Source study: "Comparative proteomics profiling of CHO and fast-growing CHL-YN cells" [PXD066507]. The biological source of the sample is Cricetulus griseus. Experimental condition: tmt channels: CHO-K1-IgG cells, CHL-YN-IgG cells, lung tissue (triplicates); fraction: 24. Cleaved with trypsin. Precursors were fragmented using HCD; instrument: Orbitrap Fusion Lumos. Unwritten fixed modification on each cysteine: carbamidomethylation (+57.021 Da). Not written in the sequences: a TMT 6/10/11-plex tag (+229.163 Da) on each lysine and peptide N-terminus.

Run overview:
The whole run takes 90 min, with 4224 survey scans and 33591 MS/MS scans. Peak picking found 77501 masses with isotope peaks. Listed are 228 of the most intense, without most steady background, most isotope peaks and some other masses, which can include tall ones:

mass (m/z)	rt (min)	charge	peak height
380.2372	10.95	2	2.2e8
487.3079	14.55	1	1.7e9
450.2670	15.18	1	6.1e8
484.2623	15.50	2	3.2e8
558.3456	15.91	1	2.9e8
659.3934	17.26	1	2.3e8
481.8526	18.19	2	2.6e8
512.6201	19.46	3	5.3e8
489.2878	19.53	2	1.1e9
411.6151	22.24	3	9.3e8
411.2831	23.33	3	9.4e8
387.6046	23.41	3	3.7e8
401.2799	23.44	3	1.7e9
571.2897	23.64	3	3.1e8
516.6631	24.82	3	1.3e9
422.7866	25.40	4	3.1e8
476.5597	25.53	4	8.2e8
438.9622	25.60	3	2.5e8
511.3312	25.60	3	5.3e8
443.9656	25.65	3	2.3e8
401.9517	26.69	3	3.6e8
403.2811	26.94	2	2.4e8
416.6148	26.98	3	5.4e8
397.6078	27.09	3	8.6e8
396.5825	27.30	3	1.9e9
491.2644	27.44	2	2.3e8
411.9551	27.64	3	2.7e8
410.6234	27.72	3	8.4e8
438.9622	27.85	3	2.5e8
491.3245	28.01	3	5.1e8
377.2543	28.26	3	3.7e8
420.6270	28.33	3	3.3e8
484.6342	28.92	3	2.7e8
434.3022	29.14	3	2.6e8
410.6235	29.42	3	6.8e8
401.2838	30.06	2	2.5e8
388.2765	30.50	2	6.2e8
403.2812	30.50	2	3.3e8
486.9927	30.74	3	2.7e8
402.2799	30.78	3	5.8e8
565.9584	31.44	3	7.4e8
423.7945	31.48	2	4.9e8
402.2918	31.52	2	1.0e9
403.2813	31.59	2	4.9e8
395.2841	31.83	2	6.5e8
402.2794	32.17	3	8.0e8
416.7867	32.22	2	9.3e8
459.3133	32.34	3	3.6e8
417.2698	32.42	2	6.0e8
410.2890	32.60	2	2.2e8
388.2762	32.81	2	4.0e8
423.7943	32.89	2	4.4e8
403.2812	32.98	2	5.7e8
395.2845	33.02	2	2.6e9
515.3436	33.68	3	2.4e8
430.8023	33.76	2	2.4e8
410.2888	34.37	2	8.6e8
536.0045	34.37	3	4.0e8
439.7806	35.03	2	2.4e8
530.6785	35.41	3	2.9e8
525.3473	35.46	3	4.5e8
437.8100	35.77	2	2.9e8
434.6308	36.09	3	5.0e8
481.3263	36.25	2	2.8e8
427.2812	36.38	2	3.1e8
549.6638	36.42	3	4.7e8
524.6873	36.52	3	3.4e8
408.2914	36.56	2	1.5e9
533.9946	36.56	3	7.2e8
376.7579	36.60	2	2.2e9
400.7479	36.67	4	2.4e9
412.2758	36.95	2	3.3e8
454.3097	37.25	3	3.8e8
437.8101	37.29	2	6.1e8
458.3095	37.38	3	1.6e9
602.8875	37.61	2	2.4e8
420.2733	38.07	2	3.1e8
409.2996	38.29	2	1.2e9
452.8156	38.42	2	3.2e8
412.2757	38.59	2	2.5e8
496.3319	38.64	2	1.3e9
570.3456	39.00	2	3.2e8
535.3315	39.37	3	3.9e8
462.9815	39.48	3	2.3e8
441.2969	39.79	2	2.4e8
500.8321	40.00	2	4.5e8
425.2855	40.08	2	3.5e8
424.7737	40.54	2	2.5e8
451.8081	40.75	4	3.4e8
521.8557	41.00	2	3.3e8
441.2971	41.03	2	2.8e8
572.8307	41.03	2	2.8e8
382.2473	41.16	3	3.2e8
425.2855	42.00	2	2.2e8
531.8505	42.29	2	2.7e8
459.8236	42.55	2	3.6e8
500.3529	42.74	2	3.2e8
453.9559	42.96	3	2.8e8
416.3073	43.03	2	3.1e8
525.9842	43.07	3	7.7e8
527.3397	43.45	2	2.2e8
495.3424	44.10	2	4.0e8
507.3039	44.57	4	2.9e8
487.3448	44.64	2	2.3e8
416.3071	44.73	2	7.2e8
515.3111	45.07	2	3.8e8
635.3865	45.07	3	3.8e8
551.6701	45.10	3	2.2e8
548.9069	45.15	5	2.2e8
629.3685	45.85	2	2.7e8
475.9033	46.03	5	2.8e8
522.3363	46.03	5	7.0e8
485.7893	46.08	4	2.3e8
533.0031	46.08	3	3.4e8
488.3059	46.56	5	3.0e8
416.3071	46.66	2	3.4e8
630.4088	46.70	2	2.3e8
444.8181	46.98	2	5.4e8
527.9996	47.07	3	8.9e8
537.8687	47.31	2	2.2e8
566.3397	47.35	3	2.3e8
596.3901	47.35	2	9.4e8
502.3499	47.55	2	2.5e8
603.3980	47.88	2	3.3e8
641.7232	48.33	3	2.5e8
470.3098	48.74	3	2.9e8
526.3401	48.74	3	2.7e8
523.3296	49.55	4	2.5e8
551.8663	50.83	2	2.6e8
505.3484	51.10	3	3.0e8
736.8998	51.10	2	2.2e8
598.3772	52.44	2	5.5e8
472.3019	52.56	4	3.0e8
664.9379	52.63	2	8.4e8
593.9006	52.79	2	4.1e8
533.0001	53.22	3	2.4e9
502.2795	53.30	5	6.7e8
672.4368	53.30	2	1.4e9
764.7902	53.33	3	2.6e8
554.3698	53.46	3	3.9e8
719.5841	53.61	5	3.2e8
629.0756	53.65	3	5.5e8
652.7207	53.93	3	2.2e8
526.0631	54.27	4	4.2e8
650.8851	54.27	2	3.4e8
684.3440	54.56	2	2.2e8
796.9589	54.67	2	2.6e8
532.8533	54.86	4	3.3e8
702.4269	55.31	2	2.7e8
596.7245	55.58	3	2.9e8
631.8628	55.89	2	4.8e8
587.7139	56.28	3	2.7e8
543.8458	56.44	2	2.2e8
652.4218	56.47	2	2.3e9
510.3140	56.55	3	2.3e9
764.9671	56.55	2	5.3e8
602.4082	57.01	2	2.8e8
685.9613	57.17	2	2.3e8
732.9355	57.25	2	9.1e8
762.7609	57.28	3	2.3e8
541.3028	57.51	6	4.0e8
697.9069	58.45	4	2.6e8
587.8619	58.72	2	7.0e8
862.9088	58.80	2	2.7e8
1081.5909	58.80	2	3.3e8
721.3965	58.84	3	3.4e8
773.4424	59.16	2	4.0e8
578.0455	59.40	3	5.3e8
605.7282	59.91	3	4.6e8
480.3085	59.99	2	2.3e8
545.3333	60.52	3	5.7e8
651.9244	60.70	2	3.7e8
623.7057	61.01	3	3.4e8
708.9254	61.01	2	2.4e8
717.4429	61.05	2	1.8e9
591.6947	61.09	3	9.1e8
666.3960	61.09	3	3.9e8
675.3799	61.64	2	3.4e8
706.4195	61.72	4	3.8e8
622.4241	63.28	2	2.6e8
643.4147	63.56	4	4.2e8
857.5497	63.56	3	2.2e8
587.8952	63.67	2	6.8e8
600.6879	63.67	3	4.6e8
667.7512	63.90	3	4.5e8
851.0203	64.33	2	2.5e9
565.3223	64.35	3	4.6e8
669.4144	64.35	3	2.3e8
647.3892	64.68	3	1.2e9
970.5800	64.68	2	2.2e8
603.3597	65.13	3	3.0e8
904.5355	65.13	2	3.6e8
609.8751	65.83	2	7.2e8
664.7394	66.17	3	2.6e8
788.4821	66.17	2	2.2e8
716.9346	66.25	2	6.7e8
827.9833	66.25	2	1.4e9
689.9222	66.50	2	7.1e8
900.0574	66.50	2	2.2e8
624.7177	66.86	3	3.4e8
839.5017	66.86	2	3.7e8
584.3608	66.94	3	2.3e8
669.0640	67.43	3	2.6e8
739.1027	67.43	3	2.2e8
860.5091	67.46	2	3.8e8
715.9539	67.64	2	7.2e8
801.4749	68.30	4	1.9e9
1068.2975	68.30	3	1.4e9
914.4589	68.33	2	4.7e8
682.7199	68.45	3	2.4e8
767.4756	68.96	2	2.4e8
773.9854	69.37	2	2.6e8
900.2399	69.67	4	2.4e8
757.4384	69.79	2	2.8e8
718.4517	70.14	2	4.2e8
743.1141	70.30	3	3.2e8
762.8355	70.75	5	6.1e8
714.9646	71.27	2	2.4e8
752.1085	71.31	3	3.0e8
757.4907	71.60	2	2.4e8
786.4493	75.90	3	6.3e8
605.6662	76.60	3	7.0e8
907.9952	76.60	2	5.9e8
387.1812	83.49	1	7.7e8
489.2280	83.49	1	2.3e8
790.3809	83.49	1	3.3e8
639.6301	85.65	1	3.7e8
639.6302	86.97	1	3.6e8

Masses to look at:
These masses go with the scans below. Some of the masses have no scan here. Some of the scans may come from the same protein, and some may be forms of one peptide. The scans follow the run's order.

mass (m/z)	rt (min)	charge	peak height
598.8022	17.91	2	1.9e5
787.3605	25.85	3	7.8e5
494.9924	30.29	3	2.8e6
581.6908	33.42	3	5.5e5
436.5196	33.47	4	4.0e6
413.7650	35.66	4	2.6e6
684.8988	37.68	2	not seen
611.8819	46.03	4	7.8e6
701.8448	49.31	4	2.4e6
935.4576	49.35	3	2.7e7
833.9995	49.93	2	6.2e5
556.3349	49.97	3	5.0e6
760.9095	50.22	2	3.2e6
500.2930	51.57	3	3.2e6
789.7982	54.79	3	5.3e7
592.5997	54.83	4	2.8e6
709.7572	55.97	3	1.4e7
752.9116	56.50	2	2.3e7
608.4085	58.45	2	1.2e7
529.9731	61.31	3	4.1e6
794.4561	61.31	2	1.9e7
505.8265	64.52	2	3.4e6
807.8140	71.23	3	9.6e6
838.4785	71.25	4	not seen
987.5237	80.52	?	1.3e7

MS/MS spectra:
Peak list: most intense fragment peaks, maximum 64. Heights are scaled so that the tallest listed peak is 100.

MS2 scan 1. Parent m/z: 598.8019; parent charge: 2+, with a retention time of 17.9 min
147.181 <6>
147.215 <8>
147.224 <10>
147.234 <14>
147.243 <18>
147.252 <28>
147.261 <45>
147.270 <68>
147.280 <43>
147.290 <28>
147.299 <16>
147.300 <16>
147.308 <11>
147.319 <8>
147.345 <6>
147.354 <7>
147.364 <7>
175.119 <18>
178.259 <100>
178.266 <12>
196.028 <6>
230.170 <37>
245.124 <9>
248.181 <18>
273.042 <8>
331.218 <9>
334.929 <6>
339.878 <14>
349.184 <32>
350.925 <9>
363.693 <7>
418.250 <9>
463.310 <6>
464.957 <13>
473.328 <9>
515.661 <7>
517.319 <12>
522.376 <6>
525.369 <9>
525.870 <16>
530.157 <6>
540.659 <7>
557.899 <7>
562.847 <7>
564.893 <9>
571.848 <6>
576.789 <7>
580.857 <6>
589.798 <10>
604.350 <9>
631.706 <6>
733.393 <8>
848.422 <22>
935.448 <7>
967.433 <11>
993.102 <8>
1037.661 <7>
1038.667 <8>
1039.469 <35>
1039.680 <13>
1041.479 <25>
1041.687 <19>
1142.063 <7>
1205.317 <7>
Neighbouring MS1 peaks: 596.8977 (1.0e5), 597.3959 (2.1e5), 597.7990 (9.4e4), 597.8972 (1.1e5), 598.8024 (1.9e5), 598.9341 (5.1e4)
Peptide: TSVSEDSSR
Estimated probability: 0.90
Peak labels:
175.119  y1
230.170  cleaved tag
245.124  y2-NH3
331.218  b1
349.184  y3
418.250  b2
517.319  b3
589.798  p-H2O²⁺
604.350  b4
733.393  b5
848.422  b6
935.448  b7

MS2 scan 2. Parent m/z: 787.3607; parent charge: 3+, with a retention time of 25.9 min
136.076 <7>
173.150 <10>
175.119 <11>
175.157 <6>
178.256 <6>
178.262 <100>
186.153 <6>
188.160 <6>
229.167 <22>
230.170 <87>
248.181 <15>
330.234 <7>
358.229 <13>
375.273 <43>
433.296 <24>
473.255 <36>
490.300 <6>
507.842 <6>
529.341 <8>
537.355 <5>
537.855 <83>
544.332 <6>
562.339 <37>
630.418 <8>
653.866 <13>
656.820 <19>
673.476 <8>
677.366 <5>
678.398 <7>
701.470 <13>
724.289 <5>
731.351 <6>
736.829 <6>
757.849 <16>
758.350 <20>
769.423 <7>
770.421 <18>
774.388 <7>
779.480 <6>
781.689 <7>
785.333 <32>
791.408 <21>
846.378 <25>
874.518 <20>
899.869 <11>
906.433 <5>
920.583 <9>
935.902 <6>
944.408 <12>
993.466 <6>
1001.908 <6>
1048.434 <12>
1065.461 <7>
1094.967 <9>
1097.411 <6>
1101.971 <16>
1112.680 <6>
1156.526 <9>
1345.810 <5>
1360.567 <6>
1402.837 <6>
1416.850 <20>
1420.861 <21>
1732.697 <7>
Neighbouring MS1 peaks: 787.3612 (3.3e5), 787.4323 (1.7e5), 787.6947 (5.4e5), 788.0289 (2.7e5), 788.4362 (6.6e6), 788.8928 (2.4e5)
Peptide: QN(+0.98)GSNDSDRYSDNDEGK
Estimated probability: 0.99
Peak labels:
136.076  Y immonium
230.170  cleaved tag
330.234  a1
358.229  b1
433.296  y2
473.255  b2
544.332  y3-H2O
562.339  y3
656.820  y9²⁺
677.366  y4
731.351  b5
757.849  y11²⁺
758.350  y11²⁺+i
774.388  y5-NH3
781.689  p-NH3³⁺
785.333  b12²⁺
791.408  y5
846.378  b6
899.869  b14²⁺
906.433  y6
935.902  y15-NH3²⁺
944.408  y15²⁺
993.466  y7
1048.434  b8
1156.526  y8

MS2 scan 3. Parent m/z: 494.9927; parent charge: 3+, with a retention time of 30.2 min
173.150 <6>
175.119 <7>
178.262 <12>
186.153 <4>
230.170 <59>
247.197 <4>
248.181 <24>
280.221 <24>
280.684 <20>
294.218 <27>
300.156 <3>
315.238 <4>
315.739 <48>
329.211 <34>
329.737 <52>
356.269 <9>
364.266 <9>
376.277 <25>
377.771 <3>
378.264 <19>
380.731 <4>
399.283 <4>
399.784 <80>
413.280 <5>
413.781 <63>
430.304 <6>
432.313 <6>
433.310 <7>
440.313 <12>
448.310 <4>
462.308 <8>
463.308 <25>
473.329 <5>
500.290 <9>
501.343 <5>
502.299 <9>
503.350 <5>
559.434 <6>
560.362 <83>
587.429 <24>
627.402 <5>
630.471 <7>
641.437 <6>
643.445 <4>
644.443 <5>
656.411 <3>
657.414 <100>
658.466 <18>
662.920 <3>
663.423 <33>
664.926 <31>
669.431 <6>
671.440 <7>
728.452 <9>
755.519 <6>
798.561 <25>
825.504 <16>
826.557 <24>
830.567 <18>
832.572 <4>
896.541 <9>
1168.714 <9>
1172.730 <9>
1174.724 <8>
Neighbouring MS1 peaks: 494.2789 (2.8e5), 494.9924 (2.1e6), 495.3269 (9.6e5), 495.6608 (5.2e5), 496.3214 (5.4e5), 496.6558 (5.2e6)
Peptide: KAPAPPSK
Estimated probability: 0.99
Peak labels:
230.170  cleaved tag
280.684  y3²⁺
294.218  b1²⁺
329.211  y4²⁺
329.737  b2²⁺
376.277  y1
378.264  b3²⁺
413.781  b4²⁺
462.308  b5²⁺
463.308  y2
559.434  a1
560.362  y3
587.429  b1
630.471  a2
641.437  b2-NH3
657.414  y4
658.466  b2
728.452  y5
755.519  b3
798.561  a4
825.504  y6
826.557  b4
896.541  y7

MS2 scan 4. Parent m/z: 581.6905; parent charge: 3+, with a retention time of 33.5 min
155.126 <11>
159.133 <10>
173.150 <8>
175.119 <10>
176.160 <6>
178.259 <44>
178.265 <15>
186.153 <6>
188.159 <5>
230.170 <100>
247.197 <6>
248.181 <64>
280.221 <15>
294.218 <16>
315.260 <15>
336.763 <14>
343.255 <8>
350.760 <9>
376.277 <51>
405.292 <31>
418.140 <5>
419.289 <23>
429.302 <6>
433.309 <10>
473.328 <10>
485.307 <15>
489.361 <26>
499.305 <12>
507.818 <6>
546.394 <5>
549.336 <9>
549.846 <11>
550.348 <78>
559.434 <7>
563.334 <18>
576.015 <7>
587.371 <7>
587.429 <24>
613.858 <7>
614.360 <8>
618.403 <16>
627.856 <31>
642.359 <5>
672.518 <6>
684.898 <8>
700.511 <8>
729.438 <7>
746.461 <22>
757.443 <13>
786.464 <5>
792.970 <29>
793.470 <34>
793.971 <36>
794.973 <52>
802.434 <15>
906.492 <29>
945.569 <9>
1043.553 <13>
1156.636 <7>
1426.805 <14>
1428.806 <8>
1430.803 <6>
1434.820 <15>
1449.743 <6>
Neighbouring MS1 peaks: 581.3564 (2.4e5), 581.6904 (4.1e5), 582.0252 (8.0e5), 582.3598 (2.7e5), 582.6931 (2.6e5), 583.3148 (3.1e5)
Peptide: KLHCQELK
Estimated probability: 0.99
Peak labels:
230.170  cleaved tag
294.218  b1²⁺
350.760  b2²⁺
376.277  y1
418.140  internal CQE
419.289  b3²⁺
489.361  y2
499.305  b4²⁺
559.434  a1
563.334  b5²⁺
576.015  p-NH3³⁺
587.429  b1
618.403  y3
627.856  b6²⁺
672.518  a2
700.511  b2
729.438  y4-NH3
746.461  y4
906.492  y5
1043.553  y6
1156.636  y7

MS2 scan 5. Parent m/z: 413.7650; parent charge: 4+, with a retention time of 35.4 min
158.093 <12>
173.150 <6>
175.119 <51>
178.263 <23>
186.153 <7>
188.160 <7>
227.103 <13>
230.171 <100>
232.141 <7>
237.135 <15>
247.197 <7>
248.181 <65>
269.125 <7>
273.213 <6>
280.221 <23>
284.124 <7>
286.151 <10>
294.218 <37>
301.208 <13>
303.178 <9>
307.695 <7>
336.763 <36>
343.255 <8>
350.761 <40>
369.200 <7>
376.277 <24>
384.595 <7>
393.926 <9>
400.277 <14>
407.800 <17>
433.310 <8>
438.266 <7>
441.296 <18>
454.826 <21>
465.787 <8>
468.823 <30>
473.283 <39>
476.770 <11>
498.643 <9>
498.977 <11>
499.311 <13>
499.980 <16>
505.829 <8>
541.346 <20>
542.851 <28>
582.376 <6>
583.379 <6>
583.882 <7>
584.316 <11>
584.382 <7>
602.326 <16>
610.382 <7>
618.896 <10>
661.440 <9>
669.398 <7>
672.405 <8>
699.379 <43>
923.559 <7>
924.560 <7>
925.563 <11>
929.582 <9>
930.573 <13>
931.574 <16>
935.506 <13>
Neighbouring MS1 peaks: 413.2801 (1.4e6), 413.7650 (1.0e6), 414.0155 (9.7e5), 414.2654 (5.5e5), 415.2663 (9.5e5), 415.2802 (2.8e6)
Peptide: KLPRPEGLQR
Estimated probability: 0.99
Peak labels:
158.093  y1-NH3
175.119  y1
230.171  cleaved tag
284.124  internal PEG
286.151  y2-NH3
294.218  b1²⁺
303.178  y2
350.761  b2²⁺
393.926  b6³⁺
468.823  b4-NH3²⁺
473.283  y4
476.770  y8²⁺
584.316  y5-H2O
602.326  y5
610.382  b7-NH3²⁺
618.896  b7²⁺
699.379  y6
935.506  y8-NH3

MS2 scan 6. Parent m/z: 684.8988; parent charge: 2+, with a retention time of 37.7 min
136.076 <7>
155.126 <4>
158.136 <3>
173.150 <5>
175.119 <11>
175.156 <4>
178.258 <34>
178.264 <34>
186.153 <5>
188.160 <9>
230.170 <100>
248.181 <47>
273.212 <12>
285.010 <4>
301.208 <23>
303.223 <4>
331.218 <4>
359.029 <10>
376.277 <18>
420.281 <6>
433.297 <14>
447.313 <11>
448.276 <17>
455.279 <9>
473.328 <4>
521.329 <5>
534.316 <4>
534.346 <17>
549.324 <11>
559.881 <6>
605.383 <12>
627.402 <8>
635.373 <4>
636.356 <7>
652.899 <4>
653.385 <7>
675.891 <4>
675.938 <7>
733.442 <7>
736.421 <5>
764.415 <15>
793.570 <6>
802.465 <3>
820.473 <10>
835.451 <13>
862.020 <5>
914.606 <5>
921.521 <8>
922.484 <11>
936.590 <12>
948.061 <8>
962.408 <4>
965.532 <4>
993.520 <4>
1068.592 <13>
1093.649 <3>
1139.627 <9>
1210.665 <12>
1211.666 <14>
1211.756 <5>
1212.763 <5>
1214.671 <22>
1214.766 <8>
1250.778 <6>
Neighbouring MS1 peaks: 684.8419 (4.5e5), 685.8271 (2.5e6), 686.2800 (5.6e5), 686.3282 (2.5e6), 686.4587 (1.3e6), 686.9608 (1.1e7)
Peptide: AFTSQASAK
Estimated probability: 0.99
Peak labels:
230.170  cleaved tag
273.212  a1
301.208  b1
376.277  y1
420.281  a2
447.313  y2
448.276  b2
521.329  a3
534.346  y3
549.324  b3
605.383  y4
636.356  b4
675.891  p-H2O²⁺
733.442  y5
736.421  a5
764.415  b5
802.465  y6-H2O
820.473  y6
835.451  b6
921.521  y7
922.484  b7
965.532  a8
993.520  b8
1068.592  y8

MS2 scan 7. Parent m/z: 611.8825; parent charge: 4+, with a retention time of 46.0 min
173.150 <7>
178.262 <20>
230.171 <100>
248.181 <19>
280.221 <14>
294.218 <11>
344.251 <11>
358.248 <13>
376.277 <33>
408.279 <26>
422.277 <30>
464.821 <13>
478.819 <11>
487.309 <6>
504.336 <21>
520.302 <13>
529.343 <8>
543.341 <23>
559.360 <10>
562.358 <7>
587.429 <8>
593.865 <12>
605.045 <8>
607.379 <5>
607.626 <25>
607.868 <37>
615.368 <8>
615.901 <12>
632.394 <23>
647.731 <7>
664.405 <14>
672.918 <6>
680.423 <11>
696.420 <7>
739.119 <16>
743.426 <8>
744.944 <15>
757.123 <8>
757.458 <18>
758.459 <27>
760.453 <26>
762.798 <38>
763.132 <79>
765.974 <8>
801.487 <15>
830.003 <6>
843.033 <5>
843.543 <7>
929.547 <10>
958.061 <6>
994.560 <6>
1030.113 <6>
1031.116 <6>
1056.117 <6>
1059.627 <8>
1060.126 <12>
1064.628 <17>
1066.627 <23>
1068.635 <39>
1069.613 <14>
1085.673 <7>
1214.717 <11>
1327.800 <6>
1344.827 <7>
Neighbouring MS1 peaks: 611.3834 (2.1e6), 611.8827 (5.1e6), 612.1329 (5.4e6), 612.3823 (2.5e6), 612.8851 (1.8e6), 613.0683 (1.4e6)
Peptide: KQQLEELKQQQK
Estimated probability: 0.99
Peak labels:
230.171  cleaved tag
294.218  b1²⁺
358.248  b2²⁺
376.277  y1
422.277  b3²⁺
478.819  b4²⁺
487.309  y2-NH3
504.336  y2
543.341  b5²⁺
559.360  y5²⁺
562.358  b8³⁺
587.429  b1
605.045  b9³⁺
607.379  p-H2O⁴⁺
607.626  p-NH3⁴⁺
607.868  b6²⁺
615.368  y3-NH3
615.901  y6²⁺
632.394  y3
647.731  b10³⁺
664.405  b7²⁺
680.423  y7²⁺
743.426  y4-NH3
744.944  y8²⁺
760.453  y4
801.487  y9²⁺
843.033  b8²⁺
843.543  b3
929.547  y11²⁺
1085.673  b5
1214.717  b6
1327.800  b7

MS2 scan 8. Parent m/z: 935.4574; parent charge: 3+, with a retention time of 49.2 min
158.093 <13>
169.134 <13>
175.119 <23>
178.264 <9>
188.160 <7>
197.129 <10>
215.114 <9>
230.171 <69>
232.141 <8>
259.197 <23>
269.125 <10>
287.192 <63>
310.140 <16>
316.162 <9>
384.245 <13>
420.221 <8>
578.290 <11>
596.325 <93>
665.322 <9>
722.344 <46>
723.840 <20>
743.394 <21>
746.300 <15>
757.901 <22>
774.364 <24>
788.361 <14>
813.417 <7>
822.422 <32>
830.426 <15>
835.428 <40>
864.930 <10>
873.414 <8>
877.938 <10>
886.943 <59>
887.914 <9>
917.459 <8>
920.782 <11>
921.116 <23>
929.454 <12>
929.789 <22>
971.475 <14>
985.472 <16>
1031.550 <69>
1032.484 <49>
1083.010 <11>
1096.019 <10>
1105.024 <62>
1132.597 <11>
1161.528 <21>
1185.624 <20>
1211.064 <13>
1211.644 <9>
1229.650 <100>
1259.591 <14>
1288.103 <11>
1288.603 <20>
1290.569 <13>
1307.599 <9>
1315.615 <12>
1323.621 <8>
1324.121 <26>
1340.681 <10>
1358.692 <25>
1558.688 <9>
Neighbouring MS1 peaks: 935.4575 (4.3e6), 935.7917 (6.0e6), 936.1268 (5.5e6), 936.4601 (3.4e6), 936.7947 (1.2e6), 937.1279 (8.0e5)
Peptide: GPPDFSSDEEREPTPVLGSGTSTGR
Estimated probability: 0.99
Peak labels:
158.093  y1-NH3
169.134  internal PV-CO
175.119  y1
197.129  internal PV
215.114  y2-NH3
230.171  cleaved tag
232.141  y2
259.197  a1
287.192  b1
310.140  internal PPD
316.162  y3-NH3
384.245  b2
420.221  y4
578.290  y6
596.325  b4
665.322  y7
722.344  y8
723.840  b11²⁺
743.394  b5
757.901  y15²⁺
788.361  b12²⁺
813.417  y16-H2O²⁺
822.422  y16²⁺
830.426  b6
835.428  y9
877.938  y17-H2O²⁺
886.943  y17²⁺
917.459  b7
929.454  p-H2O³⁺
929.789  p-NH3³⁺
985.472  b16²⁺
1031.550  y11
1032.484  b8
1096.019  y21-H2O²⁺
1105.024  y21²⁺
1132.597  y12
1161.528  b9
1211.064  y23²⁺
1211.644  y13-H2O
1229.650  y13
1259.591  y24²⁺
1290.569  b10
1340.681  y14-H2O
1358.692  y14
1558.688  b12-NH3

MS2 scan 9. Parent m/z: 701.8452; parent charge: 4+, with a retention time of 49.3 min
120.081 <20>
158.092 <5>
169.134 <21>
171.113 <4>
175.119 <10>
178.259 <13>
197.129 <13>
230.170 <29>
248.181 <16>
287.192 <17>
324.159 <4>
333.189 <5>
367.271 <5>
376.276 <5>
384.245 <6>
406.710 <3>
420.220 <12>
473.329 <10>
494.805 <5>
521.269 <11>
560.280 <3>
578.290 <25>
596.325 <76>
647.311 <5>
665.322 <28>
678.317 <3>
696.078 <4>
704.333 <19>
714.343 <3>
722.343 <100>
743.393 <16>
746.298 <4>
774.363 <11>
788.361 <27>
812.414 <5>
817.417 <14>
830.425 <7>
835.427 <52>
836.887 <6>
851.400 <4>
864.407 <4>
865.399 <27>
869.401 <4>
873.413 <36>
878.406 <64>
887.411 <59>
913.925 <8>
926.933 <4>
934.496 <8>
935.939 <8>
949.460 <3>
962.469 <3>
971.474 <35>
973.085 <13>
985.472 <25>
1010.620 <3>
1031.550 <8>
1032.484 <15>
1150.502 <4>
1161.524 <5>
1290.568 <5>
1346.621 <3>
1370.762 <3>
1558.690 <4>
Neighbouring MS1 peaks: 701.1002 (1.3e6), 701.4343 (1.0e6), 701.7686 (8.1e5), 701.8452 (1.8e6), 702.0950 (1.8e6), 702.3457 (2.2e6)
Same neutral mass as scan 8, at another charge and at about the same time. Shared peaks include that scan's b16²⁺, y1, y4, y6, y7, y8, y9 and y11.
Peptide: GPPDFSSDEEREPTPVLGSGTSTGR
Estimated probability: 0.99
Peak labels:
120.081  F immonium
158.092  y1-NH3
169.134  internal PV-CO
171.113  internal LG
175.119  y1
197.129  internal PV
230.170  cleaved tag
287.192  b1
324.159  y7-H2O²⁺
333.189  y3
384.245  b2
420.220  y4
521.269  y5
560.280  y6-H2O
578.290  y6
596.325  b4
647.311  y7-H2O
665.322  y7
704.333  y8-H2O
722.343  y8
743.393  b5
788.361  b12²⁺
812.414  b6-H2O
817.417  y9-H2O
830.425  b6
835.427  y9
836.887  b13²⁺
878.406  b14-H2O²⁺
887.411  b14²⁺
926.933  b15-H2O²⁺
934.496  y10
935.939  b15²⁺
985.472  b16²⁺
1031.550  y11
1032.484  b8
1161.524  b9
1290.568  b10
1558.690  b12-NH3

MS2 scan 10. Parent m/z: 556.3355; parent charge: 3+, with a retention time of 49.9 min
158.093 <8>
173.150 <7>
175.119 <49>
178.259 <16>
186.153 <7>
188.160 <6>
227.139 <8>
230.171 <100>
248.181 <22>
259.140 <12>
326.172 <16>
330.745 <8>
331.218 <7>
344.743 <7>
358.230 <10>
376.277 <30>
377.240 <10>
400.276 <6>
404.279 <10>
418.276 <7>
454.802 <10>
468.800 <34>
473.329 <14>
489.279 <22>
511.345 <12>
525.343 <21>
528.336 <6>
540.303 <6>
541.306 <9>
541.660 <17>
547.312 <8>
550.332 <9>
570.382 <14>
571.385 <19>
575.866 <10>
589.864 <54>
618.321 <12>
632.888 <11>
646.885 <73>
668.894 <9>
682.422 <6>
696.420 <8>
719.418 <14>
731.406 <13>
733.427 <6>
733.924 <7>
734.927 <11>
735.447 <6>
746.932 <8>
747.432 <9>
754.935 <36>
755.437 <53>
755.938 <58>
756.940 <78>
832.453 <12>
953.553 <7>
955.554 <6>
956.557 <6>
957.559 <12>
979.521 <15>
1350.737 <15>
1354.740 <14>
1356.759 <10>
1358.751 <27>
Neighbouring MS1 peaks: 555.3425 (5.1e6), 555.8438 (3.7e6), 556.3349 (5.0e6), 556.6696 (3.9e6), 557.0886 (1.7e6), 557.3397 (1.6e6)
Peptide: TKFTIENVTR
Estimated probability: 0.99
Peak labels:
158.093  y1-NH3
175.119  y1
230.171  cleaved tag
259.140  y2-NH3
331.218  b1
344.743  b2²⁺
418.276  b3²⁺
468.800  b4²⁺
489.279  y4
525.343  b5²⁺
550.332  p-H2O³⁺
589.864  b6²⁺
618.321  y5
646.885  b7²⁺
668.894  y9²⁺
696.420  b8²⁺
731.406  y6
832.453  y7
979.521  y8

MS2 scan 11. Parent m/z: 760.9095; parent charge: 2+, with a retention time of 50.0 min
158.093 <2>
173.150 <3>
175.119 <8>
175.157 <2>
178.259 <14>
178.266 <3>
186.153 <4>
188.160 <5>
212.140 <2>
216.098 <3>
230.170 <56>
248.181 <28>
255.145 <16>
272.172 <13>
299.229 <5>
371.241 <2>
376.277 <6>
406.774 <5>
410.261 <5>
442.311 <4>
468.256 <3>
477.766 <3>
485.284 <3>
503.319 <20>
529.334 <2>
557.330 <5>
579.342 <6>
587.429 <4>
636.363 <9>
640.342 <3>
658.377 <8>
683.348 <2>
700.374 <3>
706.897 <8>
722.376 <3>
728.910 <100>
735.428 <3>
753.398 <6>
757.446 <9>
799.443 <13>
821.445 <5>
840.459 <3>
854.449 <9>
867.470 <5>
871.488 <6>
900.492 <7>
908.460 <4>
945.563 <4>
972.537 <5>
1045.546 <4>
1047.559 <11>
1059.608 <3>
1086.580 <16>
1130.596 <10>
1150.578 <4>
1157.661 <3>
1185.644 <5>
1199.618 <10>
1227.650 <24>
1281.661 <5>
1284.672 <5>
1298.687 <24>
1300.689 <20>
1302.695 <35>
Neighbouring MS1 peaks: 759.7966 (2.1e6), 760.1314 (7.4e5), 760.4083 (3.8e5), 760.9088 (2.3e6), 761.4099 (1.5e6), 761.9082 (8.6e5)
Peptide: PM(+15.99)FTVNTNVPR
Estimated probability: 0.99
Peak labels:
158.093  y1-NH3
175.119  y1
230.170  cleaved tag
255.145  y2-NH3
272.172  y2
299.229  a1
371.241  y3
410.261  b2-CH4SO
468.256  y4-NH3
485.284  y4
557.330  b3-CH4SO
658.377  b4-CH4SO
683.348  y6-NH3
700.374  y6
722.376  b4
728.910  p-CH4SO²⁺
757.446  b5-CH4SO
799.443  y7
821.445  b5
871.488  b6-CH4SO
900.492  y8
972.537  b7-CH4SO
1047.559  y9
1086.580  b8-CH4SO
1130.596  y10-CH4SO
1150.578  b8
1185.644  b9-CH4SO

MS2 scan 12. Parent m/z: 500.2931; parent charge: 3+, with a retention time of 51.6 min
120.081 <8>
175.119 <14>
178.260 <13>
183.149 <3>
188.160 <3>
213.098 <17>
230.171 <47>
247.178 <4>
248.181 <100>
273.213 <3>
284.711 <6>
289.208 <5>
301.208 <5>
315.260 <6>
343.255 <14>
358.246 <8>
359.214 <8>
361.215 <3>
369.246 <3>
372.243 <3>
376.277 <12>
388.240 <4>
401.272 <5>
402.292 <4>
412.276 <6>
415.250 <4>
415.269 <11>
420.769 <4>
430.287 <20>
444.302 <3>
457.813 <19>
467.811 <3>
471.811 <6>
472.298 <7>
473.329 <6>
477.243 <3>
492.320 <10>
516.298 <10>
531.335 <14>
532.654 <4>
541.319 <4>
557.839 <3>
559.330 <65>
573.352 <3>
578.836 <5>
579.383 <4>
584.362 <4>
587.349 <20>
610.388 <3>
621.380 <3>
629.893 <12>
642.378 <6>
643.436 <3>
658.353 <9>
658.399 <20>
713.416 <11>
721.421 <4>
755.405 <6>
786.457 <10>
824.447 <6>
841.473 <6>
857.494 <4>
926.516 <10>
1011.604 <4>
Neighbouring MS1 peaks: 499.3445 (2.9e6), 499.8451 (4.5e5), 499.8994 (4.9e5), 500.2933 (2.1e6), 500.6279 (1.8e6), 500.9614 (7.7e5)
Peptide: no reliable match

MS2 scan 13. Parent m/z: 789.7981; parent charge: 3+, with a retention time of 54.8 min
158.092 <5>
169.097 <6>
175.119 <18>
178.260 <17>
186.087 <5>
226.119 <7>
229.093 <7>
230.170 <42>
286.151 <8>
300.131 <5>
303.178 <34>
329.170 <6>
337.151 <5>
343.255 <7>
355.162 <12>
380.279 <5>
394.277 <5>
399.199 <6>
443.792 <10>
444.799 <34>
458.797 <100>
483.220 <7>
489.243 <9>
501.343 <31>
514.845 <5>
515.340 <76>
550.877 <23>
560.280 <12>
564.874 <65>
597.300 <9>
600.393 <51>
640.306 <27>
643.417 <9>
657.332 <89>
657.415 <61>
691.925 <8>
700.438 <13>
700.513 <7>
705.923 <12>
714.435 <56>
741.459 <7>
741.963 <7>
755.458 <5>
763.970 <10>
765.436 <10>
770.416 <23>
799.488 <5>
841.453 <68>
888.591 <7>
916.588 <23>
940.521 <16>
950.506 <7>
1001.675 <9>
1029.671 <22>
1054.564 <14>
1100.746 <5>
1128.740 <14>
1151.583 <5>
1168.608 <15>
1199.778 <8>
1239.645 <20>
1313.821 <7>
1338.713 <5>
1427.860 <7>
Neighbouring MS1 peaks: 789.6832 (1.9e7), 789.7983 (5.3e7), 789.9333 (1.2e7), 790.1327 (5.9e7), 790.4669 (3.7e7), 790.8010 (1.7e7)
Peptide: LKSELVANNVALPAGEQR
Estimated probability: 0.99
Peak labels:
158.092  y1-NH3
169.097  internal PA
175.119  y1
186.087  internal AN
226.119  internal PAG
229.093  internal NN
230.170  cleaved tag
286.151  y2-NH3
300.131  internal ANN
303.178  y2
329.170  y6²⁺
343.255  b1
355.162  internal PAGE
394.277  b3²⁺
399.199  internal VANN
458.797  b4²⁺
483.220  internal PAGEQ
489.243  y4
515.340  b5²⁺
560.280  y5
564.874  b6²⁺
600.393  b7²⁺
640.306  y6-NH3
657.332  y6
657.415  b8²⁺
700.513  b2
705.923  b9-NH3²⁺
714.435  b9²⁺
755.458  b10-NH3²⁺
763.970  b10²⁺
770.416  y7
799.488  b11²⁺
841.453  y8
888.591  a4
916.588  b4
940.521  y9
1001.675  a5
1029.671  b5
1054.564  y10
1100.746  a6
1128.740  b6
1151.583  y11-NH3
1168.608  y11
1199.778  b7
1239.645  y12
1313.821  b8
1338.713  y13
1427.860  b9

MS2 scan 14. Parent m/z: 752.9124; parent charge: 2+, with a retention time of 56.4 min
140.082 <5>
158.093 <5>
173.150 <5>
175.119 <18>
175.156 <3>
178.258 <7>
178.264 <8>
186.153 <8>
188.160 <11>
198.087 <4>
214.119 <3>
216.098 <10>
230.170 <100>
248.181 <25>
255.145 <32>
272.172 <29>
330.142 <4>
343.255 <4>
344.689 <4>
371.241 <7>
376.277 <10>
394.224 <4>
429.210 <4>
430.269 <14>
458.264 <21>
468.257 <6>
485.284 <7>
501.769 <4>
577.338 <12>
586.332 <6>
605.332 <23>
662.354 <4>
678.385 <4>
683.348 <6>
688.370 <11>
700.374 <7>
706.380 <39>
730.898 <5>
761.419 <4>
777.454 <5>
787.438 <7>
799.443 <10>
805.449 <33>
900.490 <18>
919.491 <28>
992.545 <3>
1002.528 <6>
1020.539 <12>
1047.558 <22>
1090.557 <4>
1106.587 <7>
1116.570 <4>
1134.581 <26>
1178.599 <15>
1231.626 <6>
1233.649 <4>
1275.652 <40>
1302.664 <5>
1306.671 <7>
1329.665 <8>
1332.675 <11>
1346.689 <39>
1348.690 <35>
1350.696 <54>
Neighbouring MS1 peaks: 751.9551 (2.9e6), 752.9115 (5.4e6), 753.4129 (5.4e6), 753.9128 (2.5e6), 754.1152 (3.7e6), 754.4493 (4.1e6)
Against scan 11, this peptide measures about 15.99 Da lighter. The peaks in common include that scan's y1, y2, y3, y4, y6, y7, y8 and y9. Moved by the same mass: scan 11's b4 to 706.380, b5 to 805.449, b8 to 1134.581.
Peptide: PMFTVNTNVPR
Estimated probability: 0.99
Peak labels:
158.093  y1-NH3
175.119  y1
198.087  internal NT-H2O
214.119  internal VN
216.098  internal NT
230.170  cleaved tag
255.145  y2-NH3
272.172  y2
330.142  internal NTN
371.241  y3
429.210  internal VNTN
430.269  a2
458.264  b2
468.257  y4-NH3
485.284  y4
577.338  a3
586.332  y5
605.332  b3
678.385  a4
683.348  y6-NH3
688.370  b4-H2O
700.374  y6
706.380  b4
777.454  a5
787.438  b5-H2O
799.443  y7
805.449  b5
900.490  y8
919.491  b6
992.545  a7
1002.528  b7-H2O
1020.539  b7
1047.558  y9
1106.587  a8
1116.570  b8-H2O
1134.581  b8
1178.599  y10
1233.649  b9

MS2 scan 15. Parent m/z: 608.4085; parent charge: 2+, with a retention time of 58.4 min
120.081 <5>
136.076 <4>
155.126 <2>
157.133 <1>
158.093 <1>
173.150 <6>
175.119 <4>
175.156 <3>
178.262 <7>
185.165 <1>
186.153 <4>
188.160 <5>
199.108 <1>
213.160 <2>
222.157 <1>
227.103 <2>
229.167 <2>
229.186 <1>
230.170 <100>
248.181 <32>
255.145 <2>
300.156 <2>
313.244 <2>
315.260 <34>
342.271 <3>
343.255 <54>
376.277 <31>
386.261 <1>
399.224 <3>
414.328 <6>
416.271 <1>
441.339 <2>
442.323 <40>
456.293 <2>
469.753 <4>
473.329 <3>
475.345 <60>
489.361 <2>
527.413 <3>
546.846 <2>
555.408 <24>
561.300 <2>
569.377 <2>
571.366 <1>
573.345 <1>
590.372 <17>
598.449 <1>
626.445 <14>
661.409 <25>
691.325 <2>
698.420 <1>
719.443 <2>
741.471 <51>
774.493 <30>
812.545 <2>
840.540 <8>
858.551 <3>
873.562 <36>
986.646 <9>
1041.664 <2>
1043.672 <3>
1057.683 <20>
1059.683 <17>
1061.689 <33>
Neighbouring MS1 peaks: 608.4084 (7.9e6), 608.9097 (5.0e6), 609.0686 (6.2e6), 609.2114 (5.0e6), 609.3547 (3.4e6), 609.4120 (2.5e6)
Peptide: IVLADVK
Estimated probability: 0.98
Peak labels:
185.165  internal VL-CO
213.160  internal VL
230.170  cleaved tag
300.156  internal LAD
315.260  a1
343.255  b1
376.277  y1
399.224  internal VLAD
414.328  a2
442.323  b2
475.345  y2
527.413  a3
555.408  b3
573.345  y3-NH3
590.372  y3
598.449  a4
626.445  b4
661.409  y4
741.471  b5
774.493  y5
812.545  a6
840.540  b6
873.562  y6

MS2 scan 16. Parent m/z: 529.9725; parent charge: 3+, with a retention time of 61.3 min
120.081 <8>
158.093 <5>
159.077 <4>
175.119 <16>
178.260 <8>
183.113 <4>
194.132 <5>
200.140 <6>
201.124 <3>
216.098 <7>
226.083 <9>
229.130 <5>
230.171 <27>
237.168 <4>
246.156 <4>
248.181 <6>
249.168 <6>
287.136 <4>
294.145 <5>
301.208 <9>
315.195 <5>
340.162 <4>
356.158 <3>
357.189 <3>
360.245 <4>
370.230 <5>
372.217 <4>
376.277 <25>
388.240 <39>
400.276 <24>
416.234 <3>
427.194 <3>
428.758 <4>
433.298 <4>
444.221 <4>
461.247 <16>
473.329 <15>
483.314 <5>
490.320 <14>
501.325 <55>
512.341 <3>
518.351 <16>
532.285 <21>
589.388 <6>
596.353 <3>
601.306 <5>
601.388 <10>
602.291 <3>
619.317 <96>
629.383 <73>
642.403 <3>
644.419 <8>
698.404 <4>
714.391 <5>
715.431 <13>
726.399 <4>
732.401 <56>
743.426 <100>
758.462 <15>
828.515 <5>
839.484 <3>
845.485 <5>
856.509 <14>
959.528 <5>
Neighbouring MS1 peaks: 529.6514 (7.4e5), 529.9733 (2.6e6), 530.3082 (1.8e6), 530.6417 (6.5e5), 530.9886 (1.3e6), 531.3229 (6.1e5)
Peptide: ASLQNLLSASQAR
Estimated probability: 0.99
Peak labels:
158.093  y1-NH3
159.077  internal SA
175.119  y1
183.113  internal SL-H2O
201.124  internal SL
216.098  internal SQ
229.130  y2-NH3
230.171  cleaved tag
246.156  y2
287.136  internal ASQ
301.208  b1
357.189  y3-NH3
360.245  a2
370.230  b2-H2O
388.240  b2
444.221  y4-NH3
461.247  y4
473.329  a3
483.314  b3-H2O
501.325  b3
532.285  y5
601.306  y6-H2O
601.388  a4
602.291  y6-NH3
619.317  y6
629.383  b4
714.391  y7-H2O
715.431  a5
726.399  b5-NH3
732.401  y7
743.426  b5
828.515  a6
839.484  b6-NH3
845.485  y8
856.509  b6
959.528  y9

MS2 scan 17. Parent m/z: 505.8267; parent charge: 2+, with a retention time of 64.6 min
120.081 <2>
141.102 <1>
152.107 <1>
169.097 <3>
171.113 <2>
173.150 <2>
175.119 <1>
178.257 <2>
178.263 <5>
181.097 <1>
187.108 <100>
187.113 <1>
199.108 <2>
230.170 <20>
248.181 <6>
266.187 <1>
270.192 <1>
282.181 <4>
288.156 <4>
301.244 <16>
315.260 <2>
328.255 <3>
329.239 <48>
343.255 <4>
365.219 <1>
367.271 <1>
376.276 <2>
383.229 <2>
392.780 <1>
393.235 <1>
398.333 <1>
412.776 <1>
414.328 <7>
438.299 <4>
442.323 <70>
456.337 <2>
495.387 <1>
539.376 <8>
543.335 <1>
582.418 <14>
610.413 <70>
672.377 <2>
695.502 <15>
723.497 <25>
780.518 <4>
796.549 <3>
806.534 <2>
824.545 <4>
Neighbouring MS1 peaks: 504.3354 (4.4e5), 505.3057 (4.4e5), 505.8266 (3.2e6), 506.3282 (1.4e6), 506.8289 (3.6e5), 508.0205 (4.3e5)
Peptide: VLPALTPA
Estimated probability: 0.99
Peak labels:
169.097  y2-H2O
171.113  internal TP-CO
181.097  internal TP-H2O
187.108  y2
199.108  internal TP
230.170  cleaved tag
282.181  internal LPA
288.156  y3
301.244  a1
329.239  b1
383.229  y4-H2O
414.328  a2
442.323  b2
539.376  b3
582.418  a4
610.413  b4
695.502  a5
723.497  b5
796.549  a6
806.534  b6-H2O
824.545  b6

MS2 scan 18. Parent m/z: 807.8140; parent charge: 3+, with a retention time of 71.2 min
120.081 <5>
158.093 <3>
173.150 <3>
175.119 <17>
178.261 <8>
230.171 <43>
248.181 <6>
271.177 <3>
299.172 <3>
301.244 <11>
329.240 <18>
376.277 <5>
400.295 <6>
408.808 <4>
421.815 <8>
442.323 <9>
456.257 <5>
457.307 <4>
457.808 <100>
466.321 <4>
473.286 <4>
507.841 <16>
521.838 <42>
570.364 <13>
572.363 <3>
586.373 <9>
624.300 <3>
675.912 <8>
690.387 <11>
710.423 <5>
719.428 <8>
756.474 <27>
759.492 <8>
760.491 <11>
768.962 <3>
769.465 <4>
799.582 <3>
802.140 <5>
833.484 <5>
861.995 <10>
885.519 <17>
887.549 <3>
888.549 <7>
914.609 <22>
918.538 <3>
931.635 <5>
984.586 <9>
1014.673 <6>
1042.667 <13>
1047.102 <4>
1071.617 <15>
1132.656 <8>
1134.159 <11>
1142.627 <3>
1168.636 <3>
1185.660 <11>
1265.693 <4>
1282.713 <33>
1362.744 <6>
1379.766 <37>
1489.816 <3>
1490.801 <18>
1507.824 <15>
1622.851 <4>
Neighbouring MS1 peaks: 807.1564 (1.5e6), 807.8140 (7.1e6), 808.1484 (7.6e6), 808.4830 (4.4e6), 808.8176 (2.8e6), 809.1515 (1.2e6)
Peptide: VLKDQPPNSVEGLLNALR
Estimated probability: 0.99
Peak labels:
158.093  y1-NH3
175.119  y1
230.171  cleaved tag
271.177  y2-NH3
299.172  internal LNA
301.244  a1
329.240  b1
400.295  b3²⁺
442.323  b2
456.257  y4-NH3
457.808  b4²⁺
473.286  y4
521.838  b5²⁺
570.364  b6²⁺
586.373  y5
624.300  internal PPNSVE
675.912  b8²⁺
690.387  y13²⁺
710.423  b9-H2O²⁺
719.428  b9²⁺
756.474  y7
768.962  b10²⁺
769.465  b10²⁺+i
799.582  b3
802.140  p-NH3³⁺
833.484  b11²⁺
861.995  b12²⁺
885.519  y8
914.609  b4
918.538  b13²⁺
984.586  y9
1014.673  a5
1042.667  b5
1047.102  y17²⁺
1071.617  y10
1168.636  y11-NH3
1185.660  y11
1265.693  y12-NH3
1282.713  y12
1362.744  y13-NH3
1379.766  y13
1489.816  y14-H2O
1490.801  y14-NH3
1507.824  y14
1622.851  y15

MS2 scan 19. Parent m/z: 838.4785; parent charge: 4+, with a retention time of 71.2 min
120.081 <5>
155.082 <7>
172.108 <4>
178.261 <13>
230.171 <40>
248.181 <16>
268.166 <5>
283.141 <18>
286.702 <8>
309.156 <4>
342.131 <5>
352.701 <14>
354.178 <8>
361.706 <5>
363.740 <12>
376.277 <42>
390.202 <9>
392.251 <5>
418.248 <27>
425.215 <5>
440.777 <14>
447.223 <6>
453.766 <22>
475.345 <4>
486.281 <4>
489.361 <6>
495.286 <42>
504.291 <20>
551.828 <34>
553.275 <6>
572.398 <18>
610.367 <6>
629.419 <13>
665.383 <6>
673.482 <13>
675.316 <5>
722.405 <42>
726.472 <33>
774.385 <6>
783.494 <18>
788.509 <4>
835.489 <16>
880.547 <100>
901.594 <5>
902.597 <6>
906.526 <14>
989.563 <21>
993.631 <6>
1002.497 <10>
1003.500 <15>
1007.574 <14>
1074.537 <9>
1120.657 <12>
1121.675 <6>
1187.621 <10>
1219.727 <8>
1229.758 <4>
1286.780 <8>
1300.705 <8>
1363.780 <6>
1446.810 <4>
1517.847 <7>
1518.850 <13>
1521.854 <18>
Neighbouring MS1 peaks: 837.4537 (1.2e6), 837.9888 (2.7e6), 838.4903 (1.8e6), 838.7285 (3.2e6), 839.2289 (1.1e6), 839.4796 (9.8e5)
Peptide: GPPPSGIATLVSGIAGGGSPGQAAGALPGPGPVK
Estimated probability: 0.99
Peak labels:
155.082  internal PG
230.171  cleaved tag
268.166  internal LPG
283.141  internal PGQ
286.702  y3²⁺
309.156  internal PGPG
354.178  internal PGQA
363.740  y5²⁺
376.277  y1
392.251  y6²⁺
425.215  internal PGQAA
440.777  y7²⁺
475.345  y2
572.398  y3
629.419  y4
665.383  b5
722.405  b6
726.472  y5
783.494  y6
835.489  b7
880.547  y7
906.526  b8
989.563  b9-H2O
993.631  y8
1007.574  b9
1120.657  b10
1219.727  b11
1363.780  b13

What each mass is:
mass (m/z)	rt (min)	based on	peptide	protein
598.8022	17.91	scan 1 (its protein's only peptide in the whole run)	TSVSEDSSR	Cytip (rests on one peptide)
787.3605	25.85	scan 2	QN(+0.98)GSNDSDRYSDNDEGK	Lamina-associated polypeptide 2, isoforms beta/delta/epsilon/gamma (A0A061ILB0)
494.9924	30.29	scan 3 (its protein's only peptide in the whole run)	KAPAPPSK	Cobll1 (rests on one peptide)
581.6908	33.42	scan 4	KLHCQELK	Gnl3
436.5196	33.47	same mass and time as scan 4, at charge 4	KLHCQELK	Gnl3
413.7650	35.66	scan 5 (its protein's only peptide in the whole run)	KLPRPEGLQR	Spr (rests on one peptide)
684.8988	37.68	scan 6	AFTSQASAK	Fah
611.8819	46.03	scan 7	KQQLEELKQQQK	Gnl3
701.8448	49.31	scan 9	GPPDFSSDEEREPTPVLGSGTSTGR	Lamina-associated polypeptide 2, isoforms beta/delta/epsilon/gamma (A0A061ILB0)
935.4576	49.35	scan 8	GPPDFSSDEEREPTPVLGSGTSTGR	Lamina-associated polypeptide 2, isoforms beta/delta/epsilon/gamma (A0A061ILB0)
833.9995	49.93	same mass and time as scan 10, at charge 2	TKFTIENVTR	Pno1
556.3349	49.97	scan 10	TKFTIENVTR	Pno1
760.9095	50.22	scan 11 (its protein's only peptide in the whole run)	PM(+15.99)FTVNTNVPR	Mif (rests on one peptide)
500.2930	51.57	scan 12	no label	-
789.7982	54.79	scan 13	LKSELVANNVALPAGEQR	Lamina-associated polypeptide 2, isoforms beta/delta/epsilon/gamma (A0A061ILB0)
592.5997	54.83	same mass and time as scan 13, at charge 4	LKSELVANNVALPAGEQR	Lamina-associated polypeptide 2, isoforms beta/delta/epsilon/gamma (A0A061ILB0)
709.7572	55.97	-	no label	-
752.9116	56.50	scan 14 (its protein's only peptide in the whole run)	PMFTVNTNVPR	Mif (rests on one peptide)
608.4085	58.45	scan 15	IVLADVK	Pno1
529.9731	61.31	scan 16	ASLQNLLSASQAR	Fah
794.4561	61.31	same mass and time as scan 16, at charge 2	ASLQNLLSASQAR	Fah
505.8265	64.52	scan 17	VLPALTPA	Fah
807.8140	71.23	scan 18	VLKDQPPNSVEGLLNALR	CYFIP-related Rac1 interactor B isoform X1 (A0A9J7K1S0)
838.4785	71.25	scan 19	GPPPSGIATLVSGIAGGGSPGQAAGALPGPGPVK	Dynactin subunit 1 (A0A8C2QFC6)
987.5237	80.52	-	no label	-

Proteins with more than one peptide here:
- Scans 2, 8, 9 and 13: 3 peptides of Lamina-associated polypeptide 2, isoforms beta/delta/epsilon/gamma (H671_1g3499, A0A061ILB0). These scans cover residues 16-33, 61-85 and 173-189 of its 965 residues.
- Scans 4 and 7: 2 peptides of Guanine nucleotide-binding protein-like 3 (Gnl3, A0A9J7F2E1). These scans cover residues 68-79 and 126-133 of its 541 residues.
- Scans 6, 16 and 17: 3 peptides of Fumarylacetoacetase (Fah, A0A3L7HX59). These scans cover residues 83-95, 106-114 and 412-419 of its 419 residues.
- Scans 10 and 15: 2 peptides of RNA-binding protein PNO1 (Pno1, A0A8C2QEG5). These scans cover residues 189-198 and 201-207 of its 251 residues.